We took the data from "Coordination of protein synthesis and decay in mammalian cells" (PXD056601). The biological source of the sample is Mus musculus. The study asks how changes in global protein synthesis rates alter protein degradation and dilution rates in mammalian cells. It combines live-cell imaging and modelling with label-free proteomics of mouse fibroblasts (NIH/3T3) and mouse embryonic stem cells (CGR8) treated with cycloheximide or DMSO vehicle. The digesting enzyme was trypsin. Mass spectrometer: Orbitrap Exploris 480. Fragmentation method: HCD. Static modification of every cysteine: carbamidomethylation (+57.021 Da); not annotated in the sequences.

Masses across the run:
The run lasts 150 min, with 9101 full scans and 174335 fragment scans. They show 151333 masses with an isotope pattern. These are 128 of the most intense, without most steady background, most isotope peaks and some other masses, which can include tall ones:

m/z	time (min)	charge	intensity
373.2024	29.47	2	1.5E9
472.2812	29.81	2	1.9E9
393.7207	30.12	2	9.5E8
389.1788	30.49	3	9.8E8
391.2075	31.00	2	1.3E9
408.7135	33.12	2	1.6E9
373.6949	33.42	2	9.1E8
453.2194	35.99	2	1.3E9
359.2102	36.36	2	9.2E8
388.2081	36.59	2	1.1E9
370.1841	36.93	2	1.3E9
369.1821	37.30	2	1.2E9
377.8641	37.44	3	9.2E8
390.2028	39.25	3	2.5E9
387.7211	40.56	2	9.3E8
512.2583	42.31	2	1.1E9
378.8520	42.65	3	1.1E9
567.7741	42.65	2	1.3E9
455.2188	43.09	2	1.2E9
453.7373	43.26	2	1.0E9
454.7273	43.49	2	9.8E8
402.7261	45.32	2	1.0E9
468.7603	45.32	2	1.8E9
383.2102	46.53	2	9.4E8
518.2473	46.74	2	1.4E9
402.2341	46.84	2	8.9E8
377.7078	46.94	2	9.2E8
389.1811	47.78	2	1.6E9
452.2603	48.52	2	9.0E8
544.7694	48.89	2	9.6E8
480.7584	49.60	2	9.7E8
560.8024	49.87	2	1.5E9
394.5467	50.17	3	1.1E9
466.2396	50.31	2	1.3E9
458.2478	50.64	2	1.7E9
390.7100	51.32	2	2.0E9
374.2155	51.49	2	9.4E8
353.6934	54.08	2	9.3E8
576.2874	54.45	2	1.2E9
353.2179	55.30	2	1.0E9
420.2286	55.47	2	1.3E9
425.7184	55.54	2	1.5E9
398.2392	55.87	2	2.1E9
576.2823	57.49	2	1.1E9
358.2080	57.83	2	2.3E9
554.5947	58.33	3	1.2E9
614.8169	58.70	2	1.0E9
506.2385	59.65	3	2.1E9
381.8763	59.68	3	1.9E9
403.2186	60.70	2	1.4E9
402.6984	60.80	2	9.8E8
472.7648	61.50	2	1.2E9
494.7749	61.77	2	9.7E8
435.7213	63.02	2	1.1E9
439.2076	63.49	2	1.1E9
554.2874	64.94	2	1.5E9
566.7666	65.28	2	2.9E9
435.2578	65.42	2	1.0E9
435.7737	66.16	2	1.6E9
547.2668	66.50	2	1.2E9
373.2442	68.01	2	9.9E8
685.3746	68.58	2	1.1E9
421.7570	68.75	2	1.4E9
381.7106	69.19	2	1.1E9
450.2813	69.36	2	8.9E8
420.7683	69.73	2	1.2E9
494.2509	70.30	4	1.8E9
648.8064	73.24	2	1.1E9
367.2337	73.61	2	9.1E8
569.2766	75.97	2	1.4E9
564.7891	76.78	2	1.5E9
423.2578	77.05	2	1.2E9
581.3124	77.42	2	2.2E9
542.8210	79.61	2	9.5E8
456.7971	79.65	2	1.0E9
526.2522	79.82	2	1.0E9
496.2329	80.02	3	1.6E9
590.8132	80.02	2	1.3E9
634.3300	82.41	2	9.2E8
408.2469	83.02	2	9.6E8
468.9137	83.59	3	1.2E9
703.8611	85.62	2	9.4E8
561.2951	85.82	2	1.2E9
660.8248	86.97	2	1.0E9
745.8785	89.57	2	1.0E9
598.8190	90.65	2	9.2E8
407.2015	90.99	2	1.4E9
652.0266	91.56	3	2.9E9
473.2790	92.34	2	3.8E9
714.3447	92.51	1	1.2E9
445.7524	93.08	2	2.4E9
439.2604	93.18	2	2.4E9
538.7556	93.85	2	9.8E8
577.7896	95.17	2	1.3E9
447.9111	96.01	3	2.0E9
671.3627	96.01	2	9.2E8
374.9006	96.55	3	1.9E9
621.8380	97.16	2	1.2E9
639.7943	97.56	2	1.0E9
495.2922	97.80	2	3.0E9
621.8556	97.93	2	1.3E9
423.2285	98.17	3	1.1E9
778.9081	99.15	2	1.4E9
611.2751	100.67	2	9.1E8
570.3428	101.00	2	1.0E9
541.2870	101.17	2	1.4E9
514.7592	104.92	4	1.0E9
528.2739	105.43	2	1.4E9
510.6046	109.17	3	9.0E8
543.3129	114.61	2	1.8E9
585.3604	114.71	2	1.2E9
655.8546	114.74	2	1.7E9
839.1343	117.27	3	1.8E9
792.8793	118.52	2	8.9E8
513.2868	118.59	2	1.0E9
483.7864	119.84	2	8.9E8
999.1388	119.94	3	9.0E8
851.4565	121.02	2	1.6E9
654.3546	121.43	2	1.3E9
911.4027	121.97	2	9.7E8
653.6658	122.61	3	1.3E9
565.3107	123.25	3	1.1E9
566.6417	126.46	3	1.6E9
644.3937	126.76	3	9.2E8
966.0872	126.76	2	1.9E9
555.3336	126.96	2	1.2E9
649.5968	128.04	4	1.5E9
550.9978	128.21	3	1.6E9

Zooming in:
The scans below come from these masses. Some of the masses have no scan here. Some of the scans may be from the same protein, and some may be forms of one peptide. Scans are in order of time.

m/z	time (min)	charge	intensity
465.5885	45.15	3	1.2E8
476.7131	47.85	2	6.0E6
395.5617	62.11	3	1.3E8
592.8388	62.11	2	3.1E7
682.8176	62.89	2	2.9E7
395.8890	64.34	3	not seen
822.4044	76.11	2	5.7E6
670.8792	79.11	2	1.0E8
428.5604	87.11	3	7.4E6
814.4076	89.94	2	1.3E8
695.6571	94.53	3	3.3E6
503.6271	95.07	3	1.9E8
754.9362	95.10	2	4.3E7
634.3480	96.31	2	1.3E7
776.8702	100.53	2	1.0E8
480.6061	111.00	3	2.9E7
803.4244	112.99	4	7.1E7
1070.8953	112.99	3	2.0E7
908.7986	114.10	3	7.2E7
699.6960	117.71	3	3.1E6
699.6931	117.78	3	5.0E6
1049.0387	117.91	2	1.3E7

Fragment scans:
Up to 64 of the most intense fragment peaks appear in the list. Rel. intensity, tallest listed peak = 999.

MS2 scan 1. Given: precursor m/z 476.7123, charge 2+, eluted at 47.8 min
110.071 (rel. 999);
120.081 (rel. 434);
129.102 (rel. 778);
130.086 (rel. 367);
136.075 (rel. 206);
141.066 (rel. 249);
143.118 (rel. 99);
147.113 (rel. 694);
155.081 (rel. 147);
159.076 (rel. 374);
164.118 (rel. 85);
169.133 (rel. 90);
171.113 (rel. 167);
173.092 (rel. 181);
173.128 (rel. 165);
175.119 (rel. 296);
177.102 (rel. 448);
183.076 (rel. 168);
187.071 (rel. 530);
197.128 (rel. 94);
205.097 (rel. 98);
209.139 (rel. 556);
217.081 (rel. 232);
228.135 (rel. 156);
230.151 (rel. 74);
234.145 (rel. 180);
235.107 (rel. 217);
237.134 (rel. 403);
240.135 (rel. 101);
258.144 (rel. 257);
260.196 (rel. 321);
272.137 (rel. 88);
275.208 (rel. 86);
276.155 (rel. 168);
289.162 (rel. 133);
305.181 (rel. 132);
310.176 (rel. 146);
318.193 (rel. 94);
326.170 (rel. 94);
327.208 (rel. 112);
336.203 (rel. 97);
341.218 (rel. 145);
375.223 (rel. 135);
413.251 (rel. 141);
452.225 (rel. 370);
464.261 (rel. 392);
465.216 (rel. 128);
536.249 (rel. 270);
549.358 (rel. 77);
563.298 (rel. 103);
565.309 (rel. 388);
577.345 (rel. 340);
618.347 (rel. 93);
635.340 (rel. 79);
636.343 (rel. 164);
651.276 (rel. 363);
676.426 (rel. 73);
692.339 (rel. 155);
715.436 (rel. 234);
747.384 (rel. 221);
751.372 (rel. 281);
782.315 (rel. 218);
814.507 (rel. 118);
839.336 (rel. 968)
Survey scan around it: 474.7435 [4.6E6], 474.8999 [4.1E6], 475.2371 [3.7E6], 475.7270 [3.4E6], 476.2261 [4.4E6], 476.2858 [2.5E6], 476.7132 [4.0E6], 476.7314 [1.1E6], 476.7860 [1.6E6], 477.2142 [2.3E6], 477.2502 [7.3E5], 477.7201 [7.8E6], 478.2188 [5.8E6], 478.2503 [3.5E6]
Leading candidate: IGMDACASK (prob. 0.99)
From: AHNAK nucleoprotein (Ahnak, E9Q616)
Matched peaks:
- y1 +K, 147.11
- y2 +S, 234.15
- y3 +A, 305.18
- y4 +C, 465.22
- y5 +A, 536.25
- y6 +D, 651.28
- y7 +M, 782.32
- y8 +G, 839.34
- b2 +IG, 171.11
- y1-18, 129.10
- y1-17, 130.09
- a2, 143.12

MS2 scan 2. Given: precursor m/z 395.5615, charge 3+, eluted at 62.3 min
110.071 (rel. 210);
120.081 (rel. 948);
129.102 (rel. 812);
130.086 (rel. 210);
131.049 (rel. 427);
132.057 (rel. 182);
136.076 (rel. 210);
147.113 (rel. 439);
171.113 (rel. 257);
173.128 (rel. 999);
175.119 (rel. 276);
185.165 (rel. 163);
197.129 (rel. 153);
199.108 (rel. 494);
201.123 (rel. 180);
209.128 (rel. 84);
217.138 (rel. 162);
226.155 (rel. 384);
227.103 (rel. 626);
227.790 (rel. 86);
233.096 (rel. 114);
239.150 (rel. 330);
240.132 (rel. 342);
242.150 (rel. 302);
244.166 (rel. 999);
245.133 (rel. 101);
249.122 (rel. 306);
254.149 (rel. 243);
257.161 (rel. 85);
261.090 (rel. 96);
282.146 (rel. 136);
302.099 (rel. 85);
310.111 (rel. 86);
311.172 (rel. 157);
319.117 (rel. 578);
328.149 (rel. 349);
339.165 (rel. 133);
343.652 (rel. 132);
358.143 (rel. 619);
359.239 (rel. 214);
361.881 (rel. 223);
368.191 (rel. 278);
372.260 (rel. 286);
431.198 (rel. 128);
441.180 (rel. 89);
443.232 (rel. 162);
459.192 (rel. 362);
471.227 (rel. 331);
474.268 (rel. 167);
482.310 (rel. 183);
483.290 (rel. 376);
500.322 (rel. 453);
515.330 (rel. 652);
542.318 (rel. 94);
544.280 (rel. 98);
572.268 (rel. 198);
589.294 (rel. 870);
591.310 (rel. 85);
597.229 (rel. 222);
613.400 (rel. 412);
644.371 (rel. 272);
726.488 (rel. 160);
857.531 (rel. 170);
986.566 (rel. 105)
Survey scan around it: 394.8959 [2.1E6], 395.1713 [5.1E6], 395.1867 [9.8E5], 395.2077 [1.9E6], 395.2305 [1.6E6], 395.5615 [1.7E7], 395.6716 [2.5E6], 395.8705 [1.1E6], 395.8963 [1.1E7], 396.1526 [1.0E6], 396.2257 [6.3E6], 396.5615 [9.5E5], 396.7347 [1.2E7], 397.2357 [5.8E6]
Leading candidate: TPEMIIQKPK (prob. 0.99)
From: AHNAK nucleoprotein (Ahnak, E9Q616)
Matched peaks:
- y1 +K, 147.11
- y2 +P, 244.17
- y3 +K, 372.26
- y4 +Q, 500.32
- y5 +I, 613.40
- y6 +I, 726.49
- y7 +M, 857.53
- y8 +E, 986.57
- y9^2+ +P, 542.32
- y9^3+, 361.88
- b2 +TP, 199.11
- b3 +E, 328.15
- b4 +M, 459.19
- b5 +I, 572.27
- y1-18, 129.10
- y1-17, 130.09
- y2-18, 226.16
- y4-18, 482.31
- y4-17, 483.29
- y4-17^2+, 242.15
- b4-18, 441.18
- a2, 171.11
- a4, 431.20
- a5, 544.28
- int(PEM), 358.14
- int(PEMI), 471.23

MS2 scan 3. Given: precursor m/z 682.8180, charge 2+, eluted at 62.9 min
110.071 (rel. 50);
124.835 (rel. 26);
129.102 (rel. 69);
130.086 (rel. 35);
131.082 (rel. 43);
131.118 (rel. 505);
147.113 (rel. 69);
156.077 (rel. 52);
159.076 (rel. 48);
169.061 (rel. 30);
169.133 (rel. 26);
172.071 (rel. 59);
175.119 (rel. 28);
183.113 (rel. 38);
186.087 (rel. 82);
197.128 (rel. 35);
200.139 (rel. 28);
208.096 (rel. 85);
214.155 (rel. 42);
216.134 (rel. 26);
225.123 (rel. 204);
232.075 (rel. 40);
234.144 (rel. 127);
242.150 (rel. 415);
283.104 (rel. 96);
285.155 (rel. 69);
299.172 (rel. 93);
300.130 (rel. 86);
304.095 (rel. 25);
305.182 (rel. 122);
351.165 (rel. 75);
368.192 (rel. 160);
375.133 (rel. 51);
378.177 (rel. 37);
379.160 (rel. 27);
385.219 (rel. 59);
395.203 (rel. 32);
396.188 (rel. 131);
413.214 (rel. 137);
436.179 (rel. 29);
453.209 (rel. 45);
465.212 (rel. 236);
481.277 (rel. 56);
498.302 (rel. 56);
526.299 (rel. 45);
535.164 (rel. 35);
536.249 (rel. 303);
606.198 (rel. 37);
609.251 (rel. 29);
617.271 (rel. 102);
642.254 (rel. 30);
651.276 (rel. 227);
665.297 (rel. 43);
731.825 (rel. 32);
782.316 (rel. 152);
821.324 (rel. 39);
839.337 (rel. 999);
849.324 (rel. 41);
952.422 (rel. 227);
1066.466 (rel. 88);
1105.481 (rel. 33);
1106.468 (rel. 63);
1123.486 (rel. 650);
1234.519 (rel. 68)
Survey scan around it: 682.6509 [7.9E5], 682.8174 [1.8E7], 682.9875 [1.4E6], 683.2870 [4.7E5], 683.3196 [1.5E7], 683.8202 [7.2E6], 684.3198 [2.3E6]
Relative to scan 1, this peptide measures about 412.21 Da heavier. The peaks in common include scan 1's y1, y2, y3, y4, y5, y6, y7 and y8.
Leading candidate: LQGNIGMDACASK (prob. 0.99)
From: AHNAK nucleoprotein (Ahnak, E9Q616)
Matched peaks:
- y1 +K, 147.11
- y2 +S, 234.14
- y3 +A, 305.18
- y4 +C, 465.21
- y5 +A, 536.25
- y6 +D, 651.28
- y7 +M, 782.32
- y8 +G, 839.34
- y9 +I, 952.42
- y10 +N, 1066.47
- y11 +G, 1123.49
- b2 +LQ, 242.15
- b3 +G, 299.17
- b4 +N, 413.21
- b5 +I, 526.30
- y1-18, 129.10
- y1-17, 130.09
- y2-18, 216.13
- y8-18, 821.32
- y11-18, 1105.48
- y11-17, 1106.47
- y12-17, 1234.52
- y12-18^2+, 617.27
- b2-17, 225.12
- b4-18, 395.20
- b4-17, 396.19
- a2, 214.16
- a4, 385.22
- a5, 498.30
- int(AS-28), 131.08
- int(AS), 159.08
- int(GN), 172.07
- int(QG), 186.09
- int(AC), 232.08
- int(GNI), 285.16
- int(QGN), 300.13
- int(GMD), 304.10
- int(GMDA), 375.13

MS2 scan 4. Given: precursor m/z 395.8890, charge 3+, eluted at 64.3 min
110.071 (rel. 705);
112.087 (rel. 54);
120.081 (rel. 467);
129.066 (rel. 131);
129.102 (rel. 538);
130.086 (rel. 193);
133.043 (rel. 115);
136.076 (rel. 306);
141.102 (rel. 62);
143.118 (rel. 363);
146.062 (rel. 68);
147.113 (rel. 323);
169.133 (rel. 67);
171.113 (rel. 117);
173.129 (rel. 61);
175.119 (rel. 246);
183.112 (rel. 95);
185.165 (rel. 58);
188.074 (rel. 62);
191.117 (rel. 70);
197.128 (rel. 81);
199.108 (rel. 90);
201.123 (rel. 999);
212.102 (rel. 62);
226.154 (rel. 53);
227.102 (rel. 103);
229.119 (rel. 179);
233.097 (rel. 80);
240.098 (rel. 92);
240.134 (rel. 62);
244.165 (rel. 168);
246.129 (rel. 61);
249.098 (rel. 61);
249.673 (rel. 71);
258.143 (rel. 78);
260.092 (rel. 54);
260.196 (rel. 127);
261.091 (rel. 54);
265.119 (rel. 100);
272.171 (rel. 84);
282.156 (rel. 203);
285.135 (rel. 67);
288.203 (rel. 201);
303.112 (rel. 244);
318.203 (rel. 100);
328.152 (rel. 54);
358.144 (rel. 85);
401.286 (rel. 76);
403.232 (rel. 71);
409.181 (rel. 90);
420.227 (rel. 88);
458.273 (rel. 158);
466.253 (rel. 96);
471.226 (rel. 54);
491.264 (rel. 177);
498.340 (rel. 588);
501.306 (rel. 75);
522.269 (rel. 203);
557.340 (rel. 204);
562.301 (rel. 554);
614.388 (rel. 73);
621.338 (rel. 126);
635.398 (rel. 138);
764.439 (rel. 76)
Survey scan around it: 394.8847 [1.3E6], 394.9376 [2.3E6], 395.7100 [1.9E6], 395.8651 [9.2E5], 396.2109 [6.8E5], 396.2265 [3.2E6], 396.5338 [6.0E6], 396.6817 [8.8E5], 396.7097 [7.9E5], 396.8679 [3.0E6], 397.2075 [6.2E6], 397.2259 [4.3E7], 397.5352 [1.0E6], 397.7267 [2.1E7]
Compared with scan 2, the neutral mass is about 0.98 Da heavier. Shared peaks include that scan's b2, b3, y1 and y2. Moved by the same mass: scan 2's y4 to 501.31, y5 to 614.39.
Leading candidate: TPEMIIQ(+0.98)KPK (prob. 0.80); else none of these (prob. 0.20)
From: AHNAK nucleoprotein (Ahnak, E9Q616), if the peptide is right
Matched peaks:
- y1 +K, 147.11
- y2 +P, 244.17
- y4 +Q(+0.98)K, 501.31
- y5 +I, 614.39
- b2 +TP, 199.11
- b3 +E, 328.15
- y1-18, 129.10
- y1-17, 130.09
- y2-18, 226.15
- a2, 171.11

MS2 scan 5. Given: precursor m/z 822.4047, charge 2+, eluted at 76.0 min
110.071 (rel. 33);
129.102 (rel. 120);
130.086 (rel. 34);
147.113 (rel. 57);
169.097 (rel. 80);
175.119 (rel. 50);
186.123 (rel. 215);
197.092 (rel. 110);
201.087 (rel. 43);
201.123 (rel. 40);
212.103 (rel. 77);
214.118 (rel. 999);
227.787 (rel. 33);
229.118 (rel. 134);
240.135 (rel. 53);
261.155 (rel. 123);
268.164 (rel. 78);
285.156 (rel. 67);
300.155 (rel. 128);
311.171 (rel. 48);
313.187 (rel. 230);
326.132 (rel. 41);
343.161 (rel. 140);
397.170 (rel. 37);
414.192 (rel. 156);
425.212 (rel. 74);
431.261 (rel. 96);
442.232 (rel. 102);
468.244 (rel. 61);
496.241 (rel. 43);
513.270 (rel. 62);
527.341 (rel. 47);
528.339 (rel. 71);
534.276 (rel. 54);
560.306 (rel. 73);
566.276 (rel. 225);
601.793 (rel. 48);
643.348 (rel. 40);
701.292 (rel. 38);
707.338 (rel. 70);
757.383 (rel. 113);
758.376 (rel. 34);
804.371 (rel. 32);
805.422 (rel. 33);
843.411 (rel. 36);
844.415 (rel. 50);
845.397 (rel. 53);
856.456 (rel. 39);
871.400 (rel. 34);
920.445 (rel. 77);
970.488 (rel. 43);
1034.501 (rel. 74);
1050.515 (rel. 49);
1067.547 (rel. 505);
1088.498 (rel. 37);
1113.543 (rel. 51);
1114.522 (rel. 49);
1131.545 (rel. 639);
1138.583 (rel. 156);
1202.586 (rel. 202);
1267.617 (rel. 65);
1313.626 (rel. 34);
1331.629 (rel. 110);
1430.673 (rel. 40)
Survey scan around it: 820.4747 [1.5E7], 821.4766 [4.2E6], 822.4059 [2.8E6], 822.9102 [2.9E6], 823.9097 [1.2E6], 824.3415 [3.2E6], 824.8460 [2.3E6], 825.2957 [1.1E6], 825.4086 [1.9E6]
Leading candidate: VNVEAPNVNM(+15.99)EGLGGK (prob. 0.99)
From: AHNAK nucleoprotein (Ahnak, E9Q616)
Matched peaks:
- y1 +K, 147.11
- y3 +GG, 261.16
- y5 +GL, 431.26
- y6 +E, 560.31
- y7 +M(+15.99), 707.34
- y9 +VN, 920.45
- y10 +N, 1034.50
- y11 +P, 1131.55
- y11^2+, 566.28
- y12 +A, 1202.59
- y12^2+, 601.79
- y13 +E, 1331.63
- y14 +V, 1430.67
- b2 +VN, 214.12
- b3 +V, 313.19
- b4 +E, 442.23
- b5 +A, 513.27
- y1-18, 129.10
- y1-17, 130.09
- y8-64, 757.38
- y9-64, 856.46
- y10-64, 970.49
- y11-64, 1067.55
- y11-18, 1113.54
- y11-17, 1114.52
- y11-64^2+, 534.28
- y12-64, 1138.58
- y13-18, 1313.63
- b2-17, 197.09
- b5-17, 496.24
- b8-18, 805.42
- a2, 186.12
- int(AP), 169.10
- int(EA), 201.09
- int(VE-28), 201.12
- int(PN), 212.10
- int(VE), 229.12
- int(GLGG), 285.16
- int(VEA), 300.16
- int(PNV), 311.17
- int(NVE), 343.16
- int(PNVN), 425.21
- int(PNVNM(+15.99)E), 701.29

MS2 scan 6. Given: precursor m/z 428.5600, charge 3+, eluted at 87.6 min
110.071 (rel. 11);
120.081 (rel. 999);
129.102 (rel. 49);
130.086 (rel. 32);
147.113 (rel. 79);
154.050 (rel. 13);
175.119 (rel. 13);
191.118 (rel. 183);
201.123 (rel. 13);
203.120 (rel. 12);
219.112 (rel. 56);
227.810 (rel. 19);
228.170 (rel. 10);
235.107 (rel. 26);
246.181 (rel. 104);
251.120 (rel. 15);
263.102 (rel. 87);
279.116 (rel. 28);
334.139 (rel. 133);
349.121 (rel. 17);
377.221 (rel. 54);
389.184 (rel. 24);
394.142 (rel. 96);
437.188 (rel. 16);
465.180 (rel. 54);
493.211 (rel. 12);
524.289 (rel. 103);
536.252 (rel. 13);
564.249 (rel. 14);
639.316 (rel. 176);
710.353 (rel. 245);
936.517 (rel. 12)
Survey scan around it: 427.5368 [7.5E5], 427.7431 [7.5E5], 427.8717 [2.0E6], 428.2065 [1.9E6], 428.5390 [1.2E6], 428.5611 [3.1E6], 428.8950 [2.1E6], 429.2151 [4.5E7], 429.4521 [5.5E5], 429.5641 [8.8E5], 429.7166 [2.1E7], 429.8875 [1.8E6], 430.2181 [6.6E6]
Leading candidate: ISM(+15.99)PDVDLHIK (prob. 0.45); else ISM(+15.99)PDVDLHLK (prob. 0.45)
From: AHNAK nucleoprotein (Ahnak, E9Q616)
Matched peaks (first sequence):
- y1 +K, 147.11
- y8, 936.52
- b2 +IS, 201.12
- y1-18, 129.10
- y1-17, 130.09
- imm H, 110.07
Further peaks fit a co-eluting peptide: FADFMVK (2+), giving b2 219.11, y2 246.18, b3 334.14, y3 377.22, y4 524.29, y5 639.32, y6 710.35

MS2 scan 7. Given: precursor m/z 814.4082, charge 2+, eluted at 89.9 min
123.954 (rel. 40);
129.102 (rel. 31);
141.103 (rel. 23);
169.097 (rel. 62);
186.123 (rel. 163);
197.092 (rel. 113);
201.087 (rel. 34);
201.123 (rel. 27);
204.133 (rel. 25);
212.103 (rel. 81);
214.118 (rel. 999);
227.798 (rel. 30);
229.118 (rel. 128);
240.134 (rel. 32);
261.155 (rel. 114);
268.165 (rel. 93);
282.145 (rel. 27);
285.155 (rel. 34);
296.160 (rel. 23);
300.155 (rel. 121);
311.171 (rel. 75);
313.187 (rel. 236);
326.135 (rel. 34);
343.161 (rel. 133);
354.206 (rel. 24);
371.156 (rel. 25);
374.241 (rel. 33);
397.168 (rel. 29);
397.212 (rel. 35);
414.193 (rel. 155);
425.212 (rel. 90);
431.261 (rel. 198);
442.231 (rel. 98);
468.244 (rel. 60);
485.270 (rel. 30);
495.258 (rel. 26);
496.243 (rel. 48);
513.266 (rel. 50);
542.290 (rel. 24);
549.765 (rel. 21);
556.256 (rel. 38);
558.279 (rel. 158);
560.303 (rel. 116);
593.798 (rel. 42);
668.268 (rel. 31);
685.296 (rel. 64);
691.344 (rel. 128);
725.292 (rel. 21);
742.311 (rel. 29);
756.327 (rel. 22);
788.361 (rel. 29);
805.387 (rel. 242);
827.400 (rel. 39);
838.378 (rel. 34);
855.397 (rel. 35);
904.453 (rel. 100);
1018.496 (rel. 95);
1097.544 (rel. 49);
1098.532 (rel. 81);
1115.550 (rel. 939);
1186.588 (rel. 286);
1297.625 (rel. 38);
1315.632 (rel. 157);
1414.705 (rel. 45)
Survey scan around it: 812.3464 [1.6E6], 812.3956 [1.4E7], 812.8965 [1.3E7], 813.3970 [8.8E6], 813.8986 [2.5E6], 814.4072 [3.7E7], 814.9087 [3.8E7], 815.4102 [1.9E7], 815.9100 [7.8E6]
Compared with scan 5, this peptide measures about 15.99 Da lighter. Recurring here: that scan's b2, b3, b4, b5, y3, y5 and y6. Shifted by that mass, divided by the ion's charge: that scan's y7 to 691.34, y9 to 904.45, y10 to 1018.50, y11 to 1115.55, y11^2+ to 558.28.
Leading candidate: VNVEAPNVNMEGLGGK (prob. 0.99)
From: AHNAK nucleoprotein (Ahnak, E9Q616)
Matched peaks:
- y2 +GK, 204.13
- y3 +G, 261.16
- y4 +L, 374.24
- y5 +G, 431.26
- y6 +E, 560.30
- y7 +M, 691.34
- y8 +N, 805.39
- y9 +V, 904.45
- y10 +N, 1018.50
- y11 +P, 1115.55
- y11^2+, 558.28
- y12 +A, 1186.59
- y12^2+, 593.80
- y13 +E, 1315.63
- y14 +V, 1414.71
- b2 +VN, 214.12
- b3 +V, 313.19
- b4 +E, 442.23
- b5 +A, 513.27
- y1-18, 129.10
- y6-18, 542.29
- y8-17, 788.36
- y11-18, 1097.54
- y11-17, 1098.53
- y11-17^2+, 549.77
- y13-18, 1297.63
- b2-17, 197.09
- b3-17, 296.16
- b5-18, 495.26
- b5-17, 496.24
- a2, 186.12
- a5, 485.27
- int(AP-28), 141.10
- int(AP), 169.10
- int(EA), 201.09
- int(VE-28), 201.12
- int(PN), 212.10
- int(VE), 229.12
- int(VEA-18), 282.15
- int(GLGG), 285.16
- int(VEA), 300.16
- int(PNV), 311.17
- int(NVE), 343.16
- int(PNVN), 425.21
- int(PNVNM), 556.26
- int(PNVNME), 685.30

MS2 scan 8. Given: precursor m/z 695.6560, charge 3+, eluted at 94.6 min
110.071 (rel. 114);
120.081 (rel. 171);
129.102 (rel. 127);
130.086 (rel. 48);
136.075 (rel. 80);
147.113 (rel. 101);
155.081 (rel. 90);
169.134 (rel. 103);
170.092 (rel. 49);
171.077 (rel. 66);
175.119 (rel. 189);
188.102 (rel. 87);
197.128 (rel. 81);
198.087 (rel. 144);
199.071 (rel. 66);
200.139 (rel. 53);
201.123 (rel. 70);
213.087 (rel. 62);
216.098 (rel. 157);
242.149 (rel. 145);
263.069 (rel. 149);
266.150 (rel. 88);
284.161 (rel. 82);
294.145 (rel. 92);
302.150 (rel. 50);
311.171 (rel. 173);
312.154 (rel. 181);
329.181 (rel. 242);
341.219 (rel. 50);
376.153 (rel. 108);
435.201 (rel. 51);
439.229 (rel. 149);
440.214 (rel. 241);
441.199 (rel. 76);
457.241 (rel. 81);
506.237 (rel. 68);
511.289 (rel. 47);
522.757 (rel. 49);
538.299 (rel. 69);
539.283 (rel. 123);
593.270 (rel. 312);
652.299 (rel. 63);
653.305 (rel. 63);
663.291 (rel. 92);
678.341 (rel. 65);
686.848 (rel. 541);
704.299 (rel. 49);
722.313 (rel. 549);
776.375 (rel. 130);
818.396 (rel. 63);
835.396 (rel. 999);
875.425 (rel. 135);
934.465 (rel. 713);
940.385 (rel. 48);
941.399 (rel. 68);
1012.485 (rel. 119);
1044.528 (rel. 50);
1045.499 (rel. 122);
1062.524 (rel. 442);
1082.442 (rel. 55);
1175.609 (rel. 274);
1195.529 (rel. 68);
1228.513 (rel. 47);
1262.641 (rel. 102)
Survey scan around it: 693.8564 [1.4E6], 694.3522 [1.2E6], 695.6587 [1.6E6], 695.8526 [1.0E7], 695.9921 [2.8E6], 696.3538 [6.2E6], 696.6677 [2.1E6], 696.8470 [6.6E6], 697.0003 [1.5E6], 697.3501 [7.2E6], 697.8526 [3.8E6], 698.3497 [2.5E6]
Leading candidate: M(+15.99)DISAPDVEVHGPEW(+31.99)NLK (prob. 0.35); else none of these (prob. 0.65)
From: AHNAK nucleoprotein (Ahnak, E9Q616), if the peptide is right
Matched peaks:
- y1 +K, 147.11
- y6, 818.40
- y7 +G, 875.43
- y8 +H, 1012.49
- y13^2+, 776.38
- b2 +M(+15.99)D, 263.07
- b3 +I, 376.15
- y1-18, 129.10
- y1-17, 130.09
- b2-64, 199.07
- b3-64, 312.15
- imm H, 110.07

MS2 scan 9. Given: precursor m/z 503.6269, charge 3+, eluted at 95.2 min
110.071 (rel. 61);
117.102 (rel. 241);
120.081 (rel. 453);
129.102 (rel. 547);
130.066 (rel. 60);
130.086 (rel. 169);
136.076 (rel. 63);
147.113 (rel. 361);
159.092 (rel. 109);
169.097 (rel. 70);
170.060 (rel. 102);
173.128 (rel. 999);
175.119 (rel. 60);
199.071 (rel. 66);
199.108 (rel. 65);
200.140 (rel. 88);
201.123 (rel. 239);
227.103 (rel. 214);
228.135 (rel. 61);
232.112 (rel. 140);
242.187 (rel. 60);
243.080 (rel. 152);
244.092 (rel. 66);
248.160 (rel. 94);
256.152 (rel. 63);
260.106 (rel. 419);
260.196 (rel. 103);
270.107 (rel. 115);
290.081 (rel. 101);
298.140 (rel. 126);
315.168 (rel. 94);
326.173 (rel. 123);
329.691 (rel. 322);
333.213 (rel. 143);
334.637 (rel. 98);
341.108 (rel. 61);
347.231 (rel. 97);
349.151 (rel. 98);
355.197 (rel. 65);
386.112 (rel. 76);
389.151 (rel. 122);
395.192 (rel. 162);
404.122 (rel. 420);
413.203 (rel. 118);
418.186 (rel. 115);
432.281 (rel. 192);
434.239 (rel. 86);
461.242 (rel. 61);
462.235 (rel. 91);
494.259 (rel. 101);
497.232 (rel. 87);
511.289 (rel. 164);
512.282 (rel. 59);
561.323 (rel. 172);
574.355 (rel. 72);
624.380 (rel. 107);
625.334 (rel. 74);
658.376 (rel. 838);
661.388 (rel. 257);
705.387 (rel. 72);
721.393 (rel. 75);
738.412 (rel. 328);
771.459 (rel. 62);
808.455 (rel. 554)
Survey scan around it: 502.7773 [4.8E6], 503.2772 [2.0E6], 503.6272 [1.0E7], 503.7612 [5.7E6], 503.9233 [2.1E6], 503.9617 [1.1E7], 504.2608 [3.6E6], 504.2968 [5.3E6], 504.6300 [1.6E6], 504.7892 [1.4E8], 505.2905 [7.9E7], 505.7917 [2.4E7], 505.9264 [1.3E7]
Leading candidate: LKGPDINLPEVSVK (prob. 0.99)
From: AHNAK nucleoprotein (Ahnak, E9Q616)
Matched peaks:
- y1 +K, 147.11
- y3 +SV, 333.21
- y4 +V, 432.28
- y5 +E, 561.32
- y6 +P, 658.38
- y6^2+, 329.69
- y7 +L, 771.46
- b2 +LK, 242.19
- b5 +GPD, 511.29
- b7 +IN, 738.41
- y1-18, 129.10
- y1-17, 130.09
- b5-17, 494.26
- b7-17, 721.39
- int(GPD), 270.11
- int(PDI), 326.17
- int(PEVS), 413.20

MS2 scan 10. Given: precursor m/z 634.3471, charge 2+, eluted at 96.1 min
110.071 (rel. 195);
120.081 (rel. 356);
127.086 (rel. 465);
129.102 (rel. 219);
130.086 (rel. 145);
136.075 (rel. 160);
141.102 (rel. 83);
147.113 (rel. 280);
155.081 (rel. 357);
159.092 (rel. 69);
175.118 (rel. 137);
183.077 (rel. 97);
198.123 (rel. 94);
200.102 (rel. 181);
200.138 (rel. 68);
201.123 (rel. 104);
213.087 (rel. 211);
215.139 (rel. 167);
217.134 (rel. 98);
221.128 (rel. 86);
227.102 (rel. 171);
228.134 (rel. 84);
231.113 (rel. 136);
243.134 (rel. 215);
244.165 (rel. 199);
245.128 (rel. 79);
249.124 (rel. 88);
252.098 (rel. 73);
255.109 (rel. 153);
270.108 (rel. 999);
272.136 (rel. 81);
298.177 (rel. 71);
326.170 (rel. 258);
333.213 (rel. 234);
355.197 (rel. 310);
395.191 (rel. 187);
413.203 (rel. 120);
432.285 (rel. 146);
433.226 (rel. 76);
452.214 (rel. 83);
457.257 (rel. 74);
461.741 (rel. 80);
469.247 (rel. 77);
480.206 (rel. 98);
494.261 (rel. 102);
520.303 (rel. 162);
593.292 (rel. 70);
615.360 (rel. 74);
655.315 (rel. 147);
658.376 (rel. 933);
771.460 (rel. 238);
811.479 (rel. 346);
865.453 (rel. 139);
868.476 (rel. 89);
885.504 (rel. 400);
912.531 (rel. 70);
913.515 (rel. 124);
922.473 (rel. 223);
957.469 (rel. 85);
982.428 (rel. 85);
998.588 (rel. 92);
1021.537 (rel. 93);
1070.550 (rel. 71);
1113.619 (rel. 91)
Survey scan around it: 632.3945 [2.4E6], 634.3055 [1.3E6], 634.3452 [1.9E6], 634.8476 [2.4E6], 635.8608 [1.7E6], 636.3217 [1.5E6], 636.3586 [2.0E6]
Against scan 9, the neutral mass is about 241.18 Da lighter. The peaks in common include scan 9's y1, y3, y4, y6 and y7. Moved by the same mass: that scan's b5 to 270.11 (b3 here).
Leading candidate: GPDINLPEVSVK (prob. 0.99)
From: AHNAK nucleoprotein (Ahnak, E9Q616)
Matched peaks:
- y1 +K, 147.11
- y3 +SV, 333.21
- y4 +V, 432.29
- y6 +PE, 658.38
- y7 +L, 771.46
- y8 +N, 885.50
- y9 +I, 998.59
- y10 +D, 1113.62
- b2 +GP, 155.08
- b3 +D, 270.11
- y1-18, 129.10
- y1-17, 130.09
- y8-17, 868.48
- b3-18, 252.10
- b5-17, 480.21
- b6-17, 593.29
- a2, 127.09
- int(IN-28), 200.14
- int(PD), 213.09
- int(PE), 227.10
- int(IN), 228.13
- int(PDI), 326.17
- int(PEVS), 413.20

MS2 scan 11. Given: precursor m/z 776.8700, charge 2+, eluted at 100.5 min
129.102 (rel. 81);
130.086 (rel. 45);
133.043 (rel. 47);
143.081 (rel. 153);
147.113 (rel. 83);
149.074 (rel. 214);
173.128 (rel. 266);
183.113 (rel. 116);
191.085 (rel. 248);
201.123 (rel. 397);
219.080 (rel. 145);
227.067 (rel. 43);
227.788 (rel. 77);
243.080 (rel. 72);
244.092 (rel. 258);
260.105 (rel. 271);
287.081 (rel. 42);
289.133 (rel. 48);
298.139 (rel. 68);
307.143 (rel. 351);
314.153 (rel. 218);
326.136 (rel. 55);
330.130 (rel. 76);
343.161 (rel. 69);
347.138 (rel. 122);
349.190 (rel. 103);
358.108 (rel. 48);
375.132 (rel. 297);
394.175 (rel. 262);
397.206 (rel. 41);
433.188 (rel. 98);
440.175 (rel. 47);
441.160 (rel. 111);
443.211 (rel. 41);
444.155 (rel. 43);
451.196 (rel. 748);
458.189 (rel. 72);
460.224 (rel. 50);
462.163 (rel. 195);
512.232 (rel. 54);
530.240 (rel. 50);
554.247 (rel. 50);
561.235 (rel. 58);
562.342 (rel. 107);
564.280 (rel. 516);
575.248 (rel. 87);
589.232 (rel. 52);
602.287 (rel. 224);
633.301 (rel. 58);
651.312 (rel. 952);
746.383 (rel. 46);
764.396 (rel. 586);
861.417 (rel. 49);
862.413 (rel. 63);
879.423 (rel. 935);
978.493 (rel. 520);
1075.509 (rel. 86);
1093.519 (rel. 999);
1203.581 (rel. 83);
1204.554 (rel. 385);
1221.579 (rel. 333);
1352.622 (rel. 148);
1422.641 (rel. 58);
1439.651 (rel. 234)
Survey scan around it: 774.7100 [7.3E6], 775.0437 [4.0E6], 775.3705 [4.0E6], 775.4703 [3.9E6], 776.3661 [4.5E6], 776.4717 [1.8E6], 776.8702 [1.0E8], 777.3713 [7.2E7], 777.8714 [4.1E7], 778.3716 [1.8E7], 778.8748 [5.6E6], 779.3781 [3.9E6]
Leading candidate: ISMQDVDLSLGSCK (prob. 0.99)
From: AHNAK nucleoprotein (Ahnak, E9Q616)
Matched peaks:
- y1 +K, 147.11
- y2 +C, 307.14
- y3 +S, 394.18
- y4 +G, 451.20
- y5 +L, 564.28
- y6 +S, 651.31
- y7 +L, 764.40
- y8 +D, 879.42
- y9 +V, 978.49
- y10 +D, 1093.52
- y11 +Q, 1221.58
- y12 +M, 1352.62
- y13 +S, 1439.65
- b2 +IS, 201.12
- b4 +MQ, 460.22
- b5 +D, 575.25
- y1-18, 129.10
- y1-17, 130.09
- y2-18, 289.13
- y4-18, 433.19
- y6-18, 633.30
- y7-18, 746.38
- y8-18, 861.42
- y10-18, 1075.51
- y11-17, 1204.55
- y11-18^2+, 602.29
- b2-18, 183.11
- b3-18, 314.15
- a2, 173.13
- int(SM-28), 191.09
- int(SM), 219.08
- int(QD), 244.09
- int(MQ), 260.11
- int(DVD), 330.13
- int(QDV), 343.16
- int(SMQ), 347.14
- int(MQD), 375.13
- int(DVDL), 443.21
- int(QDVD), 458.19
- int(SMQD), 462.16
- imm C(cam), 133.04

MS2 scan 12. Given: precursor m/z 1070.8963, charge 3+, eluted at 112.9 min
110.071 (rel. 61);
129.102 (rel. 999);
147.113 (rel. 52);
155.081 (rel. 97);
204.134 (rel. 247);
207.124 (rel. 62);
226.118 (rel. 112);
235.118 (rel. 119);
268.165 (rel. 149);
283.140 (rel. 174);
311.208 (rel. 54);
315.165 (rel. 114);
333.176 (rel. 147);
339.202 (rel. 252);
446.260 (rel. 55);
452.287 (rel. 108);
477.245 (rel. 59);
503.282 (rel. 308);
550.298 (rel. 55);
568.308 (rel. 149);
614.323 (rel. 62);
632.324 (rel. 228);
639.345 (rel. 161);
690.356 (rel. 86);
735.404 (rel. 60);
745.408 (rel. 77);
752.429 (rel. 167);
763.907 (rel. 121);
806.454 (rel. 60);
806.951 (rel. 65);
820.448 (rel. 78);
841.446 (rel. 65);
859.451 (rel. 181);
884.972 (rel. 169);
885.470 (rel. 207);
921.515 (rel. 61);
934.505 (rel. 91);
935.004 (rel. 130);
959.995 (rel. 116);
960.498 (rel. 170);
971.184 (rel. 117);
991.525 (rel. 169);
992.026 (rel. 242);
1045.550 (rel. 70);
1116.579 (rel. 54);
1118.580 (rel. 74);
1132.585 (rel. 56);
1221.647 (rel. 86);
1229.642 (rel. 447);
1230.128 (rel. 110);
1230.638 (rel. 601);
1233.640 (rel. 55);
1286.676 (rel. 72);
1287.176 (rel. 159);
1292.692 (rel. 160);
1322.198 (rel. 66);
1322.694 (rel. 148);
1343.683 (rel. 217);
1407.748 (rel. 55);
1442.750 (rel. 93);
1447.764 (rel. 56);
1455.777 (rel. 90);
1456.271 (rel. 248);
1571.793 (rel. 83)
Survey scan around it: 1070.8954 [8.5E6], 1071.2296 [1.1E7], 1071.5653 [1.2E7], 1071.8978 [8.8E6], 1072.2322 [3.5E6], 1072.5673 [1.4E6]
Leading candidate: GDKPGLAIGGNIQAPHLEVNPSSVNIEGLEGK (prob. 0.99)
From: AHNAK nucleoprotein (Ahnak, E9Q616)
Matched peaks:
- y1 +K, 147.11
- y2 +G, 204.13
- y3 +E, 333.18
- y4 +L, 446.26
- y5 +G, 503.28
- y6 +E, 632.32
- y7 +I, 745.41
- y8 +N, 859.45
- y10 +SV, 1045.55
- y11 +S, 1132.59
- y12 +P, 1229.64
- y13 +N, 1343.68
- y14 +V, 1442.75
- y15 +E, 1571.79
- y18^2+ +PHL, 960.00
- y24^2+, 1230.13
- y25^2+ +I, 1286.68
- y26^2+ +A, 1322.20
- y29^2+ +PGL, 1455.78
- b6, 568.31
- b7 +A, 639.35
- b8 +I, 752.43
- b13, 1221.65
- b14 +A, 1292.69
- b16^2+ +PH, 763.91
- b17^2+ +L, 820.45
- b18^2+ +E, 884.97
- b19^2+ +V, 934.51
- b20^2+ +N, 991.53
- b25^2+, 1233.64
- y1-18, 129.10
- y3-18, 315.17
- y8-18, 841.45
- b3-18, 283.14
- b6-18, 550.30
- b8-17, 735.40
- b23-17^2+, 1118.58
- int(PG), 155.08
- int(PH-28), 207.12
- int(PH), 235.12
- int(PGL), 268.17
- int(PGLA), 339.20
- int(PGLAI), 452.29
- int(PHLE), 477.25
- int(PHLEVN), 690.36
- imm H, 110.07
- b18^2+ M+1, 885.47
- b19^2+ M+1, 935.00
- y18^2+ M+1, 960.50
- b20^2+ M+1, 992.03
- y12 M+1, 1230.64
- y25^2+ M+1, 1287.18
- y26^2+ M+1, 1322.69
- y29^2+ M+1, 1456.27

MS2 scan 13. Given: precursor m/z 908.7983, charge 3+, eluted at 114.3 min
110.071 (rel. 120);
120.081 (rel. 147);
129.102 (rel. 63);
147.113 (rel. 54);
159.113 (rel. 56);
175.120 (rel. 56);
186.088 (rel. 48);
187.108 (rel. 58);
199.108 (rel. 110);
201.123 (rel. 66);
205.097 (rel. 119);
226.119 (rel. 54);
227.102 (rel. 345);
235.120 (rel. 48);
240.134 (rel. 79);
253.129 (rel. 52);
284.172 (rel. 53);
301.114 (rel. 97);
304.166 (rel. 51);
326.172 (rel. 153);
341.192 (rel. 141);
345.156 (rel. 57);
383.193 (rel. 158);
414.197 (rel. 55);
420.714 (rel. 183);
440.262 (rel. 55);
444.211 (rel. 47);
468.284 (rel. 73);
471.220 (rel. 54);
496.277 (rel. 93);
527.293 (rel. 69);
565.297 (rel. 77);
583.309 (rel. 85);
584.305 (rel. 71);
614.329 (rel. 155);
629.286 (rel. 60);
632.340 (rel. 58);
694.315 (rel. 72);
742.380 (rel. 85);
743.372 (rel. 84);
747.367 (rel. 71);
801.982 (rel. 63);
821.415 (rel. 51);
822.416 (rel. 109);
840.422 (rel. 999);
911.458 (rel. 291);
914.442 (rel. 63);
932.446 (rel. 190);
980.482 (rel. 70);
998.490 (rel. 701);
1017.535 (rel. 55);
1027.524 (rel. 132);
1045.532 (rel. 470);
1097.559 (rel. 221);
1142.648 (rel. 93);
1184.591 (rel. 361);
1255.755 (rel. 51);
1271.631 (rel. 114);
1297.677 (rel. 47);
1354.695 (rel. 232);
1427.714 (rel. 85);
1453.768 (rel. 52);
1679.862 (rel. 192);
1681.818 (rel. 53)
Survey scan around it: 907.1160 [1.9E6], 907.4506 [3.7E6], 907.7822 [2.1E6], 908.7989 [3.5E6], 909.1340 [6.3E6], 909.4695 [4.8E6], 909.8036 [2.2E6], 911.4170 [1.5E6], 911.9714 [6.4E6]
Leading candidate: FGVSAGLDGQIPEVGLSVSAPESSVGHK (prob. 0.99)
From: AHNAK nucleoprotein (Ahnak, E9Q616)
Matched peaks:
- y1 +K, 147.11
- y2 +H, 284.17
- y3 +G, 341.19
- y4 +V, 440.26
- y5 +S, 527.29
- y6 +S, 614.33
- y7 +E, 743.37
- y8 +P, 840.42
- y8^2+, 420.71
- y9 +A, 911.46
- y10 +S, 998.49
- y11 +V, 1097.56
- y12 +S, 1184.59
- y13 +L, 1297.68
- y14 +G, 1354.70
- y15 +V, 1453.77
- y17 +PE, 1679.86
- b2 +FG, 205.10
- b3 +V, 304.17
- b7, 632.34
- b8 +D, 747.37
- b10 +GQ, 932.45
- b11 +I, 1045.53
- b13 +PE, 1271.63
- b15 +VG, 1427.71
- y1-18, 129.10
- y8-18, 822.42
- y10-18, 980.48
- b10-18, 914.44
- b11-18, 1027.52
- a11, 1017.54
- int(VS-28), 159.11
- int(GQ), 186.09
- int(VS), 187.11
- int(PE-28), 199.11
- int(LS), 201.12
- int(PE), 227.10
- int(DGQ), 301.11
- int(PEV), 326.17
- int(PEVG), 383.19
- int(LDGQ), 414.20
- int(PEVGL), 496.28
- int(PEVGLS), 583.31
- imm H, 110.07
- imm F, 120.08

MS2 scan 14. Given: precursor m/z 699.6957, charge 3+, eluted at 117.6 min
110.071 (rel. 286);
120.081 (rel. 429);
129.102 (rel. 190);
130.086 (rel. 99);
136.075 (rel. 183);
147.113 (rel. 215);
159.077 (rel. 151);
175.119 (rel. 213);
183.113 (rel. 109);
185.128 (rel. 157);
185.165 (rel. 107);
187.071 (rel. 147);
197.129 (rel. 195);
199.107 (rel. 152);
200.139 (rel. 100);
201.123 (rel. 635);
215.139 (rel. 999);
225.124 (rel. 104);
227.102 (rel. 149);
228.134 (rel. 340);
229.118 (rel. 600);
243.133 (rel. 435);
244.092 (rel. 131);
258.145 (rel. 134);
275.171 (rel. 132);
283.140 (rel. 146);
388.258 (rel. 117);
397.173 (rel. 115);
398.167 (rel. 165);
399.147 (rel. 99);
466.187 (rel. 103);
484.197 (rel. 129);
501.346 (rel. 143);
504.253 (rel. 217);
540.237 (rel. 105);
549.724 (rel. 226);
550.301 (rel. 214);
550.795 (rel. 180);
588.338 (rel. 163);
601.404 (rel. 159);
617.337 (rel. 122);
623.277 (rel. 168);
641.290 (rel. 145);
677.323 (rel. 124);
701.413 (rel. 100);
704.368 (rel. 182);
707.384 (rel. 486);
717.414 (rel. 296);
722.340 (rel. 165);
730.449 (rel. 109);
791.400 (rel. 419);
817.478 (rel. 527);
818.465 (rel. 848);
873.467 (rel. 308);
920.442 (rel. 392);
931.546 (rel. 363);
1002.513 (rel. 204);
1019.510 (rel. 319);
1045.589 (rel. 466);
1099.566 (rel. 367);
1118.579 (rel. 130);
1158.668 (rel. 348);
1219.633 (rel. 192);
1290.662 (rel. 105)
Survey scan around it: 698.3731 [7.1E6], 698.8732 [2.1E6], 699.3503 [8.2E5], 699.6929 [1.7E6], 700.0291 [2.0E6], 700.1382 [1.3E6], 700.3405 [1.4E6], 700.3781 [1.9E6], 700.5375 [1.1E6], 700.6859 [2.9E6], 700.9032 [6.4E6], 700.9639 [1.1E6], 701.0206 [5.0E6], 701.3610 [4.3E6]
Leading candidate: GEGLDVNVTLPEGDISISGPK (prob. 0.90)
From: AHNAK nucleoprotein (Ahnak, E9Q616)
Matched peaks:
- y1 +K, 147.11
- y6, 588.34
- y7 +I, 701.41
- y9 +GD, 873.47
- y10 +E, 1002.51
- y11 +P, 1099.57
- b2 +GE, 187.07
- b3 +G, 244.09
- y1-18, 129.10
- y1-17, 130.09
- a2, 159.08

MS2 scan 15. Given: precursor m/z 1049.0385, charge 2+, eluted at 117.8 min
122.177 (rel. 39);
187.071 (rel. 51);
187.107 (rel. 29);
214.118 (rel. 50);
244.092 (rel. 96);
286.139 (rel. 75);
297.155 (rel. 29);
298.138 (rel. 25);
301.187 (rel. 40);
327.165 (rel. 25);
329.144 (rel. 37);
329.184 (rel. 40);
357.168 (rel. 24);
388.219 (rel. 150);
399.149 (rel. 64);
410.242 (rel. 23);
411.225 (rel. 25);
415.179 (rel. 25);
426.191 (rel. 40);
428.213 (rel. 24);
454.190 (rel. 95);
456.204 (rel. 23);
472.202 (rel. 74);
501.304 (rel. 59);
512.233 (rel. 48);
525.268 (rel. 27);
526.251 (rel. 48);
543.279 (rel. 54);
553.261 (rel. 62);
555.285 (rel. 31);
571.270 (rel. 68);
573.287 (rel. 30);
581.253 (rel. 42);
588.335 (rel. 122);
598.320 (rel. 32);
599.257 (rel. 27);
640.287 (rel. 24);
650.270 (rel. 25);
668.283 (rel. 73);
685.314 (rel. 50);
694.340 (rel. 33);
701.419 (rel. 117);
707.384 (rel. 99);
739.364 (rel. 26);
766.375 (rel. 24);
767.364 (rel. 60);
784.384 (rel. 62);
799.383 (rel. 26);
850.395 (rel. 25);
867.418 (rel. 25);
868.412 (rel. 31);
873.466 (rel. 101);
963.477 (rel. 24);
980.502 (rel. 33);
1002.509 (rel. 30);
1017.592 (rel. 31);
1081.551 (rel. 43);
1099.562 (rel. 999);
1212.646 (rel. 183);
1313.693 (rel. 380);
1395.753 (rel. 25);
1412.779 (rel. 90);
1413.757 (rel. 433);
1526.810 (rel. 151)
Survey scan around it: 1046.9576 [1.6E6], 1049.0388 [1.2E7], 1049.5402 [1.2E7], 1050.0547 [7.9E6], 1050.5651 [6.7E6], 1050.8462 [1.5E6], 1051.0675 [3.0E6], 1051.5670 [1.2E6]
The same neutral mass as scan 14, in a different charge state and at about the same time. Shared peaks include that scan's b2, b3, y6, y7, y9, y10 and y11.
Leading candidate: GEGLDVNVTLPEGDISISGPK (prob. 0.99)
From: AHNAK nucleoprotein (Ahnak, E9Q616)
Matched peaks:
- y3 +GPK, 301.19
- y4 +S, 388.22
- y5 +I, 501.30
- y6 +S, 588.34
- y7 +I, 701.42
- y9 +GD, 873.47
- y10 +E, 1002.51
- y11 +P, 1099.56
- y12 +L, 1212.65
- y13 +T, 1313.69
- y15 +NV, 1526.81
- b2 +GE, 187.07
- b3 +G, 244.09
- b5 +LD, 472.20
- b6 +V, 571.27
- b7 +N, 685.31
- b8 +V, 784.38
- y11-18, 1081.55
- b5-18, 454.19
- b6-18, 553.26
- b7-17, 668.28
- b8-18, 766.38
- b9-18, 867.42
- b10-18, 980.50
- a6, 543.28
- int(VN), 214.12
- int(GLD), 286.14
- int(DVN), 329.14
- int(PEGD), 399.15
- int(EGLD), 415.18
- int(DVNV), 428.21
- int(PEGDI), 512.23

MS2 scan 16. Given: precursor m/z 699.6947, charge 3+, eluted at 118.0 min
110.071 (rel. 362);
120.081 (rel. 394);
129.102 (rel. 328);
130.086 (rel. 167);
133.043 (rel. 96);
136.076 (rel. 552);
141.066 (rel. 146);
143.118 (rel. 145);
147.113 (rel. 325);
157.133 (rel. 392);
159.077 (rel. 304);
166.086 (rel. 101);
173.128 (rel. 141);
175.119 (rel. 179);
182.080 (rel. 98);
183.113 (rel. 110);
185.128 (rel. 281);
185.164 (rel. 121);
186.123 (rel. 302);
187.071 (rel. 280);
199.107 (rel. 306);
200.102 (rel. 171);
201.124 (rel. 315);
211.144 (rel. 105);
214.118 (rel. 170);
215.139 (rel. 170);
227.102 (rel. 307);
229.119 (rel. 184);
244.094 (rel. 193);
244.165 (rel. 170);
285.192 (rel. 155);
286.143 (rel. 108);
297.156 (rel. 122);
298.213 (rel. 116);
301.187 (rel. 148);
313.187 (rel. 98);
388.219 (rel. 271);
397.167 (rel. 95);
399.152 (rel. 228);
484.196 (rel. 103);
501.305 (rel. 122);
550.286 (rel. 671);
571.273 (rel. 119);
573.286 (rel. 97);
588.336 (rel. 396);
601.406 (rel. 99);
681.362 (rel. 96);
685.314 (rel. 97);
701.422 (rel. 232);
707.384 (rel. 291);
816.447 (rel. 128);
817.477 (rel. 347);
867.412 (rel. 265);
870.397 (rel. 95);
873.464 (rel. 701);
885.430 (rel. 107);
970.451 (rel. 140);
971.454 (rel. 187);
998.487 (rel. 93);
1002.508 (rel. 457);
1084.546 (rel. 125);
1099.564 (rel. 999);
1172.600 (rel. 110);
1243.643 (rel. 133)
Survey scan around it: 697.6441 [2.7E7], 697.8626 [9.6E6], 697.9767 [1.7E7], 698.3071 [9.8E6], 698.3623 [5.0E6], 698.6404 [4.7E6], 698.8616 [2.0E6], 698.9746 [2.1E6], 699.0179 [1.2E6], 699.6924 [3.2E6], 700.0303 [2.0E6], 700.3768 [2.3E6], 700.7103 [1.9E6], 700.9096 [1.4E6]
Same neutral mass as scan 15, at another charge and at about the same time. Recurring here: that scan's y3, y4, y5, y6, y7, y9, y10 and y11.
Leading candidate: GEGLDVNVTLPEGDISISGPK (prob. 0.99)
From: AHNAK nucleoprotein (Ahnak, E9Q616)
Matched peaks:
- y1 +K, 147.11
- y2 +P, 244.17
- y3 +G, 301.19
- y4 +S, 388.22
- y5 +I, 501.31
- y6 +S, 588.34
- y7 +I, 701.42
- y8 +D, 816.45
- y9 +G, 873.46
- y10 +E, 1002.51
- y11 +P, 1099.56
- y11^2+, 550.29
- b2 +GE, 187.07
- b3 +G, 244.09
- b6 +LDV, 571.27
- b7 +N, 685.31
- b9 +VT, 885.43
- y1-18, 129.10
- y1-17, 130.09
- b9-18, 867.41
- a2, 159.08
- int(VT-28), 173.13
- int(VT-18), 183.11
- int(VN-28), 186.12
- int(PE-28), 199.11
- int(VT), 201.12
- int(LP), 211.14
- int(VN), 214.12
- int(TL), 215.14
- int(PE), 227.10
- int(LD), 229.12
- int(VNV), 313.19
- int(PEGD), 399.15

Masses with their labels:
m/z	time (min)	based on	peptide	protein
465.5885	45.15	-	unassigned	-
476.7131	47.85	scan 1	IGMDACASK	Ahnak
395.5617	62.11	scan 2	TPEMIIQKPK	Ahnak
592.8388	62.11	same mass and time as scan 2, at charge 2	TPEMIIQKPK	Ahnak
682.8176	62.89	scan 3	LQGNIGMDACASK	Ahnak
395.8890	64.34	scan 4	TPEMIIQ(+0.98)KPK (uncertain)	Ahnak, if the peptide is right
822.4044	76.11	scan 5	VNVEAPNVNM(+15.99)EGLGGK	Ahnak
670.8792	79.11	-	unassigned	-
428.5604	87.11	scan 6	ISM(+15.99)PDVDLHIK (I or L uncertain)	Ahnak
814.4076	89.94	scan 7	VNVEAPNVNMEGLGGK	Ahnak
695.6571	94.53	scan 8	M(+15.99)DISAPDVEVHGPEW(+31.99)NLK (only a guess)	Ahnak, if the peptide is right
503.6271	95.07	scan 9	LKGPDINLPEVSVK	Ahnak
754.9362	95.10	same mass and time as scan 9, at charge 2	LKGPDINLPEVSVK	Ahnak
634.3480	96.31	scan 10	GPDINLPEVSVK	Ahnak
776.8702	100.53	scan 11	ISMQDVDLSLGSCK	Ahnak
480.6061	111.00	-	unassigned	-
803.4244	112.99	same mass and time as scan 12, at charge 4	GDKPGLAIGGNIQAPHLEVNPSSVNIEGLEGK	Ahnak
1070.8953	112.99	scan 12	GDKPGLAIGGNIQAPHLEVNPSSVNIEGLEGK	Ahnak
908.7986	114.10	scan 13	FGVSAGLDGQIPEVGLSVSAPESSVGHK	Ahnak
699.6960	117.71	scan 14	GEGLDVNVTLPEGDISISGPK	Ahnak
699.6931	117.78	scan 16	GEGLDVNVTLPEGDISISGPK	Ahnak
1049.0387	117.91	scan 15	GEGLDVNVTLPEGDISISGPK	Ahnak

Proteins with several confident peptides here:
- Scans 1, 2, 3, 5, 6, 7, 9, 10, 11, 12, 13, 14, 15 and 16: 11 peptides of AHNAK nucleoprotein (Ahnak, E9Q616). These scans cover residues 316-375, 397-409, 496-519, 644-694 and 698-708 of its 5656 residues. Scans 4 and 8 may belong here too.